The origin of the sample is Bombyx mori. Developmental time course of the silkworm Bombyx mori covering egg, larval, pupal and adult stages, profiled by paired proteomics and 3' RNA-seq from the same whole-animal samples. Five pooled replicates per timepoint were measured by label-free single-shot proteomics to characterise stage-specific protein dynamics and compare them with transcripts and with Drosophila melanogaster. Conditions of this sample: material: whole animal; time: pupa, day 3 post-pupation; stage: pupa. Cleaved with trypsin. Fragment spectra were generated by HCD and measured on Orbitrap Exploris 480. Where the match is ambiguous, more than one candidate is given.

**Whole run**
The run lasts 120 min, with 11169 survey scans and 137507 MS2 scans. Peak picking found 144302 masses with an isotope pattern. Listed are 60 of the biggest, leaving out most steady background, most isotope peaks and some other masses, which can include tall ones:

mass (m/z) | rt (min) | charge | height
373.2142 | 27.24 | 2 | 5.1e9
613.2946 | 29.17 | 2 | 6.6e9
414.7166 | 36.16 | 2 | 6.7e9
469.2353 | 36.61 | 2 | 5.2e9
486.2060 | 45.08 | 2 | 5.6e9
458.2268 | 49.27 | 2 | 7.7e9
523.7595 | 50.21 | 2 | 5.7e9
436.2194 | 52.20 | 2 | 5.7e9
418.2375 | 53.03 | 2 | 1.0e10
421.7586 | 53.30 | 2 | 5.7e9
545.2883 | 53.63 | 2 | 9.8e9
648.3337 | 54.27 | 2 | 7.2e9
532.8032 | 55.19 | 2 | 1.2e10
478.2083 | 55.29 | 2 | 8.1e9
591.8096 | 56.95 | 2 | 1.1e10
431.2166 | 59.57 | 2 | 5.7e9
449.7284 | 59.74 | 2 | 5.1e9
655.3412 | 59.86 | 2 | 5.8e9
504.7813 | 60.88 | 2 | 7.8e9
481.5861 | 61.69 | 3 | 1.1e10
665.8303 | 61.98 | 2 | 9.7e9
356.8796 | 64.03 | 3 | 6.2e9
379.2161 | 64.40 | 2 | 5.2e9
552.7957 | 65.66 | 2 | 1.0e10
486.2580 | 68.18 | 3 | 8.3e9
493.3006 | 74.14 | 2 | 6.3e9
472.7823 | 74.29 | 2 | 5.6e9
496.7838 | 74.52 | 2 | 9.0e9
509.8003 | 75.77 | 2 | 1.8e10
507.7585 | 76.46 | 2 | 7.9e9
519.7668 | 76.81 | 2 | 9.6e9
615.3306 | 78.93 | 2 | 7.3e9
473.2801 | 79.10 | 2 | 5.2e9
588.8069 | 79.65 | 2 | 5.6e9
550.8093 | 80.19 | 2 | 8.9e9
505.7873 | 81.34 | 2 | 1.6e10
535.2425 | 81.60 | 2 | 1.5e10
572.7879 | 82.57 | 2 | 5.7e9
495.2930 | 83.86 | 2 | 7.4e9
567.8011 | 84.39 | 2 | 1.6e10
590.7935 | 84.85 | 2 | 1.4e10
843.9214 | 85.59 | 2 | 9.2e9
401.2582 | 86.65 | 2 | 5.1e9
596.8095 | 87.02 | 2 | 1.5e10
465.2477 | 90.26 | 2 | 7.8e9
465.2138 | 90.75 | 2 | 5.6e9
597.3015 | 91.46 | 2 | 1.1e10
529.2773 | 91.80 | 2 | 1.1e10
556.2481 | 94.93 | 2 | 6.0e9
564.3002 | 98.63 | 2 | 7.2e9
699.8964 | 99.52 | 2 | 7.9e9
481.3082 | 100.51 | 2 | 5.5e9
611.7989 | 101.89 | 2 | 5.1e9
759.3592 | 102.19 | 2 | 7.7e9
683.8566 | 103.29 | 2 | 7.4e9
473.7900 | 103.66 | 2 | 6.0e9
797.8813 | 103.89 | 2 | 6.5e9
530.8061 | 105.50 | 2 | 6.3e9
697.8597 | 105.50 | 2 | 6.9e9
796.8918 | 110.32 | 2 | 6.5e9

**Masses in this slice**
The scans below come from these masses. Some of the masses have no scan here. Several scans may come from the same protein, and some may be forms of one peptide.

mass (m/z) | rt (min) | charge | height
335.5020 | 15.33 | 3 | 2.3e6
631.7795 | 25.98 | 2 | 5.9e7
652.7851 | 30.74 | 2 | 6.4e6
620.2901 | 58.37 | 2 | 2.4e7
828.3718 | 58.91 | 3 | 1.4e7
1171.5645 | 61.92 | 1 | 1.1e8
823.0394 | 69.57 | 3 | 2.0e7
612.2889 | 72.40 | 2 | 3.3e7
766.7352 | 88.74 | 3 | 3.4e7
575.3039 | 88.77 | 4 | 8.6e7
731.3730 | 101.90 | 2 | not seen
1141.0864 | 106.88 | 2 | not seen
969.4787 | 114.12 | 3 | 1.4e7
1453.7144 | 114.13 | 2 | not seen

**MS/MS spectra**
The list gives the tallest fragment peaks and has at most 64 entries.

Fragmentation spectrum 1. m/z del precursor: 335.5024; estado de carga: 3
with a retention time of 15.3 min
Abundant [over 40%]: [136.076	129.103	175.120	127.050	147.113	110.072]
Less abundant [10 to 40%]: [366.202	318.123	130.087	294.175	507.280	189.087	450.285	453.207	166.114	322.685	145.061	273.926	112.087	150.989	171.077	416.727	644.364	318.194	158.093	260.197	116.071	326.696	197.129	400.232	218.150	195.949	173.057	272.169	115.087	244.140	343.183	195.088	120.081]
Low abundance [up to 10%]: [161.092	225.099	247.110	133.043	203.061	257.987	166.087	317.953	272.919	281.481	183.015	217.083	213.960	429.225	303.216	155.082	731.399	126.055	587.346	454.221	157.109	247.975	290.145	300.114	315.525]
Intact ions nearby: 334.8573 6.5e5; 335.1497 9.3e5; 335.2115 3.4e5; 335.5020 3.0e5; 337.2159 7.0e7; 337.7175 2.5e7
Suggested sequence: GDTSGHFKR, very high, 99%
Fragment matches: {"y1+": 175.120, "y2+": 303.216, "y3+": 450.285, "y4+": 587.346, "y4++": 294.175, "y5+": 644.364, "y5++": 322.685, "y6+": 731.399, "y6++": 366.202, "y7++": 416.727, "b2+": 173.057, "y1-H2O+": 157.109, "y1-NH3+": 158.093, "a2+": 145.061, "imm(H)": 110.072, "imm(R-NH3)": 112.087, "imm(F)": 120.081}

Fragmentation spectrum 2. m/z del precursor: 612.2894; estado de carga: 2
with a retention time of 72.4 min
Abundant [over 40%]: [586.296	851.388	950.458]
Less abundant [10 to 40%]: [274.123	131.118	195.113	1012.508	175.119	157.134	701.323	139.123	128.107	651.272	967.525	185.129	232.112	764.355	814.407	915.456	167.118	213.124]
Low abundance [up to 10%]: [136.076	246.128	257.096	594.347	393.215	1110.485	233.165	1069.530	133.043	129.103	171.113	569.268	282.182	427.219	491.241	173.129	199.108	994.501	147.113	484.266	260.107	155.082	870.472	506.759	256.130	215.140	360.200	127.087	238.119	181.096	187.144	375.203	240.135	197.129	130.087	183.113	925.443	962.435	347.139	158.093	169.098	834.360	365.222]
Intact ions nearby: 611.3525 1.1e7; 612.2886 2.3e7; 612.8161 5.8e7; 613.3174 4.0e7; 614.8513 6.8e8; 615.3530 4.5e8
Suggested sequence: LC[Carbamidomethyl]VSLC[Carbamidomethyl]MANR, very high, 99%
Fragment matches: {"y1+": 175.119, "y3+": 360.200, "y4+": 491.241, "y5+": 651.272, "y6+": 764.355, "y7+": 851.388, "y8+": 950.458, "y9+": 1110.485, "b2+": 274.123, "y1-NH3+": 158.093, "y7-NH3+": 834.360, "a2+": 246.128, "internal C[Carbamidomethyl]VS": 347.139, "imm(C(cam))": 133.043}

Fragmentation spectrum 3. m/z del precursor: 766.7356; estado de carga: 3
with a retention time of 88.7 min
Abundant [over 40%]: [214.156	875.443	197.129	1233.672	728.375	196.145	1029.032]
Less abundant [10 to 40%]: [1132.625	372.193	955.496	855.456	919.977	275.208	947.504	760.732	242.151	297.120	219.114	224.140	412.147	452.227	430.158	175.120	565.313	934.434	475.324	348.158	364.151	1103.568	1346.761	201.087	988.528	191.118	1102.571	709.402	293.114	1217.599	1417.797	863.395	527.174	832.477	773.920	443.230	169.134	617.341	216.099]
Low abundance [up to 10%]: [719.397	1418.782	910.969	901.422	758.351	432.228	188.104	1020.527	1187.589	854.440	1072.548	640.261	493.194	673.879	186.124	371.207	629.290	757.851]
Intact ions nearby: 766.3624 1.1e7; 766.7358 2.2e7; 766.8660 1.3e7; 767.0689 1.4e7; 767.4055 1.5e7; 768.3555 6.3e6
Suggested sequence: QIFAEYEALTGKDIEDSIKK, very high, 99%
Fragment matches: {"y2+": 275.208, "y4+": 475.324, "y6+": 719.397, "y7+": 832.477, "y8+": 947.504, "y10+": 1132.625, "y11+": 1233.672, "y11++": 617.341, "y12+": 1346.761, "y12++": 673.879, "y13+": 1417.797, "y13++": 709.402, "y14++": 773.920, "y15++": 855.456, "y16++": 919.977, "y17++": 955.496, "y18++": 1029.032, "b2+": 242.151, "y16-H2O++": 910.969, "y18-NH3++": 1020.527, "b2-H2O+": 224.140, "b3-H2O+": 371.207, "b3-NH3+": 372.193, "b4-NH3+": 443.230, "b7-H2O+": 863.395, "b8-H2O+": 934.434, "a2+": 214.156, "parent-H2O+++": 760.732, "internal GK": 186.124, "internal FA-CO": 191.118, "internal AE": 201.087, "internal FA": 219.114, "internal EY": 293.114, "internal FAE": 348.158, "internal AEY": 364.151, "internal AEYE": 493.194}

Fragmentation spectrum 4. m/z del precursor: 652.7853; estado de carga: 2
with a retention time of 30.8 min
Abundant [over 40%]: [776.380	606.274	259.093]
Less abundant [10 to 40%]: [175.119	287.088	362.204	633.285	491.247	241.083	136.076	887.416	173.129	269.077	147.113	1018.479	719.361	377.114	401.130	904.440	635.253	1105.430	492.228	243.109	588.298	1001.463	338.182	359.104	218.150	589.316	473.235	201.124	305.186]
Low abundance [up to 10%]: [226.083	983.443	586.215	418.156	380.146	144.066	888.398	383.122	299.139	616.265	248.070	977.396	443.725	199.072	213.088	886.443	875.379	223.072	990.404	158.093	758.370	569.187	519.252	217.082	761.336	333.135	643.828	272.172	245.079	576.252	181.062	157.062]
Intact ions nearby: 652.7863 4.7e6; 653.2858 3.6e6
Suggested sequence: [Acetyl]-DENQGIDEGSAK, moderate, 80%
Fragment matches: {"y1+": 147.113, "y2+": 218.150, "y3+": 305.186, "y4+": 362.204, "y5+": 491.247, "y6+": 606.274, "y7+": 719.361, "y8+": 776.380, "y9+": 904.440, "y10+": 1018.479, "b2+": 287.088, "b3+": 401.130, "b5+": 586.215, "y2-NH3+": 201.124, "y5-H2O+": 473.235, "y8-H2O+": 758.370, "y9-NH3+": 887.416, "y10-NH3+": 1001.463, "b2-H2O+": 269.077, "b3-H2O+": 383.122, "b5-NH3+": 569.187, "a2+": 259.093, "internal DE-CO": 217.082, "internal NQ": 243.109, "internal DE": 245.079}

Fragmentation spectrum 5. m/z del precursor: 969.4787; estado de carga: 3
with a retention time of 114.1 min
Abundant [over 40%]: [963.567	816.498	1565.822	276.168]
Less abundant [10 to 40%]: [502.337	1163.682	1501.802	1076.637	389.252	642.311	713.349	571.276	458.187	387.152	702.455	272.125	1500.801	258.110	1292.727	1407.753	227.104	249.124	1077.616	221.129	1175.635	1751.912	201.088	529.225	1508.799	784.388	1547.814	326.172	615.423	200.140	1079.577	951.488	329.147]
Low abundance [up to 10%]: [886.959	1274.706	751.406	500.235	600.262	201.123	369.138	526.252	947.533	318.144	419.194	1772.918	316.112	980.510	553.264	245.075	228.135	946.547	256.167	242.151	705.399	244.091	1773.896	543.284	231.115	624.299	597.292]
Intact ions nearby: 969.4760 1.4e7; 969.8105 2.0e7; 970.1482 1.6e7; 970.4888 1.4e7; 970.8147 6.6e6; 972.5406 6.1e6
Suggested sequence: ADAEALAAAGEGQWGTDESIFNSILITR, very high, 99%
Fragment matches: {"y2+": 276.168, "y3+": 389.252, "y4+": 502.337, "y5+": 615.423, "y6+": 702.455, "y7+": 816.498, "y8+": 963.567, "y10+": 1163.682, "y11+": 1292.727, "y12+": 1407.753, "y13+": 1508.799, "y14+": 1565.822, "y15+": 1751.912, "b3+": 258.110, "b4+": 387.152, "b5+": 458.187, "b6+": 571.276, "b7+": 642.311, "b8+": 713.349, "b9+": 784.388, "y8-NH3+": 946.547, "y11-H2O+": 1274.706, "y14-H2O+": 1547.814, "b4-H2O+": 369.138, "b6-H2O+": 553.264, "b7-H2O+": 624.299, "internal AE": 201.088, "internal SI": 201.123, "internal DE": 245.075, "internal ALA": 256.167, "internal AEA": 272.125, "internal AAGE": 329.147}

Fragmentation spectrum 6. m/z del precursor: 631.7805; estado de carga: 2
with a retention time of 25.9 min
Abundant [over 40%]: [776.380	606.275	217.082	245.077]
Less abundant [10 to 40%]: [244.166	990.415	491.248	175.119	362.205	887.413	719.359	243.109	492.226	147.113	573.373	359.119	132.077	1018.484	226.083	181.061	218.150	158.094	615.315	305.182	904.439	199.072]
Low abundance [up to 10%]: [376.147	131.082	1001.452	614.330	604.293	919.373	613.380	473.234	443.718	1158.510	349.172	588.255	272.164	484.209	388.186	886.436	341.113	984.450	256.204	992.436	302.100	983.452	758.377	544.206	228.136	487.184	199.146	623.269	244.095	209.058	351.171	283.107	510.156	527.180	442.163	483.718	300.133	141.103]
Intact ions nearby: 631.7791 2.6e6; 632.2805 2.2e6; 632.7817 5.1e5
Suggested sequence: DENQGIDEGSAK, very high, 99%
Fragment matches: {"y1+": 147.113, "y2+": 218.150, "y3+": 305.182, "y4+": 362.205, "y5+": 491.248, "y6+": 606.275, "y7+": 719.359, "y8+": 776.380, "y9+": 904.439, "y10+": 1018.484, "b2+": 245.077, "b3+": 359.119, "b4+": 487.184, "b5+": 544.206, "y5-H2O+": 473.234, "y8-H2O+": 758.377, "y9-H2O+": 886.436, "y9-NH3+": 887.413, "y9-H2O++": 443.718, "y10-NH3+": 1001.452, "b3-H2O+": 341.113, "a2+": 217.082, "parent-NH3++": 623.269, "internal EN-H2O": 226.083, "internal NQ": 243.109, "internal EN": 244.095, "internal NQG": 300.133, "internal DEG": 302.100}

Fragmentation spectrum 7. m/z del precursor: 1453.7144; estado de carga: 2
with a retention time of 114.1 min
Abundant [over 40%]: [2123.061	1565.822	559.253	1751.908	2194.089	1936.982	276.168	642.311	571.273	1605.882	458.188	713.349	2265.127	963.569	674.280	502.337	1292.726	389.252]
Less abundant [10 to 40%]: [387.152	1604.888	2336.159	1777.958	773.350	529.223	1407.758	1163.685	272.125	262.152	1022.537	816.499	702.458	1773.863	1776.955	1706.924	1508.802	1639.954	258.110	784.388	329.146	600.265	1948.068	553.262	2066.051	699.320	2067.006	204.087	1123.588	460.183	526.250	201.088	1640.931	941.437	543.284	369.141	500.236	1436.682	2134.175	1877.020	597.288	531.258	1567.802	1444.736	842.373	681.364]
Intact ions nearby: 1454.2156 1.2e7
The same neutral mass as scan 5, at another charge and at about the same time. The peaks in common include that scan's y7+, y8+, y10+, y11+, y12+, y13+, y14+ and y15+.
Suggested sequence: ADAEALAAAGEGQWGTDESIFNSILITR, very high, 99%
Fragment matches: {"y2+": 276.168, "y3+": 389.252, "y4+": 502.337, "y6+": 702.458, "y7+": 816.499, "y8+": 963.569, "y10+": 1163.685, "y11+": 1292.726, "y12+": 1407.758, "y13+": 1508.802, "y14+": 1565.822, "y15+": 1751.908, "y17+": 1936.982, "y19+": 2123.061, "y20+": 2194.089, "y21+": 2265.127, "y22+": 2336.159, "b3+": 258.110, "b4+": 387.152, "b5+": 458.188, "b6+": 571.273, "b7+": 642.311, "b8+": 713.349, "b9+": 784.388, "b4-H2O+": 369.141, "b6-H2O+": 553.262, "internal AE": 201.088, "internal AEA": 272.125, "internal AAGE": 329.146, "internal WGTD": 460.183}

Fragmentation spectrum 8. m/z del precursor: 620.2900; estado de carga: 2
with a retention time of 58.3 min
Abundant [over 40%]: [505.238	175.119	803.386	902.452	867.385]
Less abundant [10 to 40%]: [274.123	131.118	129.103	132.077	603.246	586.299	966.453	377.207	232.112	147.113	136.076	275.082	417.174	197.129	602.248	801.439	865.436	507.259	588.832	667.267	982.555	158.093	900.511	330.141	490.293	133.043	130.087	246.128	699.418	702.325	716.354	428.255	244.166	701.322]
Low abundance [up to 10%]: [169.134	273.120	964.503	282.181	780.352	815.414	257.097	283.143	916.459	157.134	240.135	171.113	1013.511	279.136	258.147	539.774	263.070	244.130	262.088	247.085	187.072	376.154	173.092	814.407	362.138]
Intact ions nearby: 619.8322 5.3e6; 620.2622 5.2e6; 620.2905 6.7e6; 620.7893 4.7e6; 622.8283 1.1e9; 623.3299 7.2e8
Against scan 2, this peptide measures about 16.00 Da heavier. The peaks in common include scan 2's b2+ and y1+. Moved by the same mass: scan 2's y5+ to 667.267, y6+ to 780.352, y7+ to 867.385, y8+ to 966.453.
Suggested sequence: LC[Carbamidomethyl]VSLC[Carbamidomethyl]M[Oxidation]ANR, high, 90%
Fragment matches: {"y1+": 175.119, "y5+": 667.267, "y6+": 780.352, "y7+": 867.385, "y8+": 966.453, "b2+": 274.123, "y1-NH3+": 158.093, "y6-CH4SO+": 716.354, "y7-CH4SO+": 803.386, "y8-CH4SO+": 902.452, "a2+": 246.128, "imm(C(cam))": 133.043}

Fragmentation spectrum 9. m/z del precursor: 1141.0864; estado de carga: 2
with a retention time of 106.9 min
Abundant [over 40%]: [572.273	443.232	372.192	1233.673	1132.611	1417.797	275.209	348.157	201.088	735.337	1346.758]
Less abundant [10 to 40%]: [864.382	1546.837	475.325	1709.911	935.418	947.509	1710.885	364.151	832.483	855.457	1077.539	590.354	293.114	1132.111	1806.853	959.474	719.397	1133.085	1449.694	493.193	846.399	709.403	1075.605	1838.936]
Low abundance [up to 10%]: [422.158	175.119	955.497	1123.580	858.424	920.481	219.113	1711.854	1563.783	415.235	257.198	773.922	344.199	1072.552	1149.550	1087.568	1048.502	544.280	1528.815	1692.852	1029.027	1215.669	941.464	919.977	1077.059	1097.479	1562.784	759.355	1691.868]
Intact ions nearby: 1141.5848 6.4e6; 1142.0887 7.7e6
Relative to scan 3, this peptide measures about 17.03 Da lighter. The peaks in common include scan 3's y12+, y13+, y13++, y14++, y15++, y16++, y17++ and y18++.
Suggested sequence: [Gln->pyro-Glu]-QIFAEYEALTGKDIEDSIKK, very high, 99%
Fragment matches: {"y2+": 275.209, "y4+": 475.325, "y5+": 590.354, "y6+": 719.397, "y7+": 832.483, "y8+": 947.509, "y9+": 1075.605, "y11+": 1233.673, "y12+": 1346.758, "y13+": 1417.797, "y13++": 709.403, "y14+": 1546.837, "y14++": 773.922, "y15+": 1709.911, "y15++": 855.457, "y16+": 1838.936, "y16++": 919.977, "y17++": 955.497, "y18++": 1029.027, "b3+": 372.192, "b4+": 443.232, "b5+": 572.273, "b6+": 735.337, "b7+": 864.382, "b8+": 935.418, "b9+": 1048.502, "b10+": 1149.550, "b13+": 1449.694, "b14+": 1562.784, "b16+": 1806.853, "y2-H2O+": 257.198, "y11-H2O+": 1215.669, "y14-H2O+": 1528.815, "y19-NH3++": 1077.059, "a3+": 344.199, "a4+": 415.235, "a5+": 544.280, "internal AE": 201.088, "internal FA": 219.113, "internal EY": 293.114, "internal FAE": 348.157, "internal AEY": 364.151, "internal EYE": 422.158, "internal AEYE": 493.193, "y16++ M+1": 920.481, "b14+ M+1": 1563.783}

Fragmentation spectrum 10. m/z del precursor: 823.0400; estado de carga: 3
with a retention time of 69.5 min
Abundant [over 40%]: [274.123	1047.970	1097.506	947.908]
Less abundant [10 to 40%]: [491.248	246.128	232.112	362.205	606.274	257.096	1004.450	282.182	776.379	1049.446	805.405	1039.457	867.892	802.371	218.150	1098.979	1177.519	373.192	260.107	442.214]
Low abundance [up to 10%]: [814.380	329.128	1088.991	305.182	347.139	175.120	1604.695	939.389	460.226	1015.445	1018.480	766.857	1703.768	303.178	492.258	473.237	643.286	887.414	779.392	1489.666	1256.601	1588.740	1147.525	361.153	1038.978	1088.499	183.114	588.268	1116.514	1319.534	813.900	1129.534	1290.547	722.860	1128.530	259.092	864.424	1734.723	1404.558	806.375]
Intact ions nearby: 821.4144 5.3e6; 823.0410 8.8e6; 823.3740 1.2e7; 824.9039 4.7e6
Relative to scan 6, the neutral mass is about 1204.55 Da heavier. The peaks in common include scan 6's y2+, y3+, y4+, y5+, y6+, y8+ and y10+.
Suggested sequence: LC[Carbamidomethyl]VSLC[Carbamidomethyl]MANRDENQGIDEGSAK, very high, 99%
Fragment matches: {"y2+": 218.150, "y3+": 305.182, "y4+": 362.205, "y5+": 491.248, "y5++": 246.128, "y6+": 606.274, "y8+": 776.379, "y10+": 1018.480, "y11+": 1147.525, "y14++": 766.857, "y15++": 802.371, "y16++": 867.892, "y17++": 947.908, "y18++": 1004.450, "y19++": 1047.970, "y20++": 1097.506, "y21++": 1177.519, "b2+": 274.123, "b3+": 373.192, "b4+": 460.226, "y5-H2O+": 473.237, "y6-H2O+": 588.268, "y9-NH3+": 887.414, "y17-NH3++": 939.389, "y19-NH3++": 1039.457, "y20-H2O++": 1088.499, "y20-NH3++": 1088.991, "b4-H2O+": 442.214, "internal C[Carbamidomethyl]V-CO": 232.112, "internal C[Carbamidomethyl]V": 260.107, "internal C[Carbamidomethyl]VS-H2O": 329.128, "internal C[Carbamidomethyl]VS": 347.139, "internal SLC[Carbamidomethyl]": 361.153}

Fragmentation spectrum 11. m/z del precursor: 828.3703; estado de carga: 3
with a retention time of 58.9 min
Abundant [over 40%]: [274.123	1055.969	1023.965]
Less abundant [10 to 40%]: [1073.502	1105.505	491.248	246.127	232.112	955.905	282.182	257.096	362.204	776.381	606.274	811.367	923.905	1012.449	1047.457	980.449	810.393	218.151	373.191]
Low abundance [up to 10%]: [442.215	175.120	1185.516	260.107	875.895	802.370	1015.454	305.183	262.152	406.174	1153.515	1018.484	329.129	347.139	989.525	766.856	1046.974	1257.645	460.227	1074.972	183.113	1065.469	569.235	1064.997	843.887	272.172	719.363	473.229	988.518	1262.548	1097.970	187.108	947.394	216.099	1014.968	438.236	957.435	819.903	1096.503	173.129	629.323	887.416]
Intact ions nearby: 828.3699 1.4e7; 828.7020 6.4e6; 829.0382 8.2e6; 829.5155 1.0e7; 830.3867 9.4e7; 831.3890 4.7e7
Compared with scan 10, this peptide measures about 15.99 Da heavier. Shared peaks include that scan's y4+, y5+, y5++, y6+, y8+, y10+, y14++ and y15++. Shifted by that mass, divided by the ion's charge: that scan's y16++ to 875.895, y17++ to 955.905, y18++ to 1012.449, y19++ to 1055.969, y20++ to 1105.505.
Suggested sequence: LC[Carbamidomethyl]VSLC[Carbamidomethyl]M[Oxidation]ANRDENQGIDEGSAK, very high, 99%
Fragment matches: {"y2+": 218.151, "y3+": 305.183, "y4+": 362.204, "y5+": 491.248, "y5++": 246.127, "y6+": 606.274, "y7+": 719.363, "y8+": 776.381, "y10+": 1018.484, "y12+": 1262.548, "y14++": 766.856, "y15++": 802.370, "y16++": 875.895, "y17++": 955.905, "y18++": 1012.449, "y19++": 1055.969, "y20++": 1105.505, "y21++": 1185.516, "b2+": 274.123, "b3+": 373.191, "b4+": 460.227, "b9+": 1065.469, "y9-NH3+": 887.416, "y16-CH4SO++": 843.887, "y17-CH4SO++": 923.905, "y17-NH3++": 947.394, "y18-CH4SO++": 980.449, "y19-CH4SO++": 1023.965, "y20-CH4SO++": 1073.502, "y20-H2O++": 1096.503, "y21-CH4SO++": 1153.515, "b4-H2O+": 442.215, "b9-H2O+": 1047.457, "internal VS": 187.108, "internal GSA": 216.099, "internal C[Carbamidomethyl]V-CO": 232.112, "internal C[Carbamidomethyl]V": 260.107, "internal C[Carbamidomethyl]VS-H2O": 329.129, "internal C[Carbamidomethyl]VS": 347.139}

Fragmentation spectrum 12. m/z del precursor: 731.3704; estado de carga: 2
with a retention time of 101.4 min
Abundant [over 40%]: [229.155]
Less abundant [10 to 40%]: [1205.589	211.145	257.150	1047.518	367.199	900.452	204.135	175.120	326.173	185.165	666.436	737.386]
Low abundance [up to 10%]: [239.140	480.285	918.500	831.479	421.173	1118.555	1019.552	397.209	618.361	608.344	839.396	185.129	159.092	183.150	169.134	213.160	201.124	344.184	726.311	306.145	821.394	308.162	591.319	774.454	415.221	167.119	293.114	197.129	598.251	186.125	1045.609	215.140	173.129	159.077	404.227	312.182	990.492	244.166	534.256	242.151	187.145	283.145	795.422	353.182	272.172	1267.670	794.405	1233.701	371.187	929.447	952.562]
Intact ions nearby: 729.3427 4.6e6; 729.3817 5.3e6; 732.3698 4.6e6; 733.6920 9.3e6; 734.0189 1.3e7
Suggested sequence: [Acetyl]-TISAFYEQLYGK, high, 85%
Fragment matches: {"y2+": 204.135, "y3+": 367.199, "y4+": 480.285, "y5+": 608.344, "y6+": 737.386, "y7+": 900.452, "y8+": 1047.518, "y9+": 1118.555, "y10+": 1205.589, "b2+": 257.150, "b3+": 344.184, "b4+": 415.221, "y2-H2O+": 186.125, "y5-NH3+": 591.319, "b2-H2O+": 239.140, "b3-H2O+": 326.173, "b4-H2O+": 397.209, "a2+": 229.155, "internal SA": 159.077, "internal IS-CO": 173.129, "internal IS": 201.124, "internal QL": 242.151, "internal YE": 293.114, "internal SAF": 306.145, "internal YEQ": 421.173, "internal YEQL": 534.256}

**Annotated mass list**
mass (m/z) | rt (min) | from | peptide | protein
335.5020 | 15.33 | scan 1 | GDTSGHFKR | Annexin (Q9NL61)
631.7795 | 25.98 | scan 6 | DENQGIDEGSAK | Annexin (Q9NL61)
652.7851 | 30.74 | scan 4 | [Acetyl]-DENQGIDEGSAK (uncertain) | Annexin (Q9NL61), if the peptide is right
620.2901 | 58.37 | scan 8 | LC[Carbamidomethyl]VSLC[Carbamidomethyl]M[Oxidation]ANR | Annexin (Q9NL61)
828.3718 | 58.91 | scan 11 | LC[Carbamidomethyl]VSLC[Carbamidomethyl]M[Oxidation]ANRDENQGIDEGSAK | Annexin (Q9NL61)
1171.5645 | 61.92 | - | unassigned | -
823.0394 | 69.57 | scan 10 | LC[Carbamidomethyl]VSLC[Carbamidomethyl]MANRDENQGIDEGSAK | Annexin (Q9NL61)
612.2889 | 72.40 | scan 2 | LC[Carbamidomethyl]VSLC[Carbamidomethyl]MANR | Annexin (Q9NL61)
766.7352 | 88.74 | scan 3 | QIFAEYEALTGKDIEDSIKK | Annexin (Q9NL61)
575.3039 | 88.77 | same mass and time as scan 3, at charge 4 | QIFAEYEALTGKDIEDSIKK | Annexin (Q9NL61)
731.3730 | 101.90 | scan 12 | [Acetyl]-TISAFYEQLYGK | Annexin (Q9NL61)
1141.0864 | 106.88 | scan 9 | [Gln->pyro-Glu]-QIFAEYEALTGKDIEDSIKK | Annexin (Q9NL61)
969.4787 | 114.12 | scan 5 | ADAEALAAAGEGQWGTDESIFNSILITR | Annexin (Q9NL61)
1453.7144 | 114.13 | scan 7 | ADAEALAAAGEGQWGTDESIFNSILITR | Annexin (Q9NL61)

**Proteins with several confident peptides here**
- Scans 1, 2, 3, 5, 6, 7, 8, 9, 10, 11 and 12: 7 peptides of Annexin (692381, Q9NL61). These scans cover residues 130-141, 149-207 and 214-233 of its 324 residues. Scan 4 may belong here too.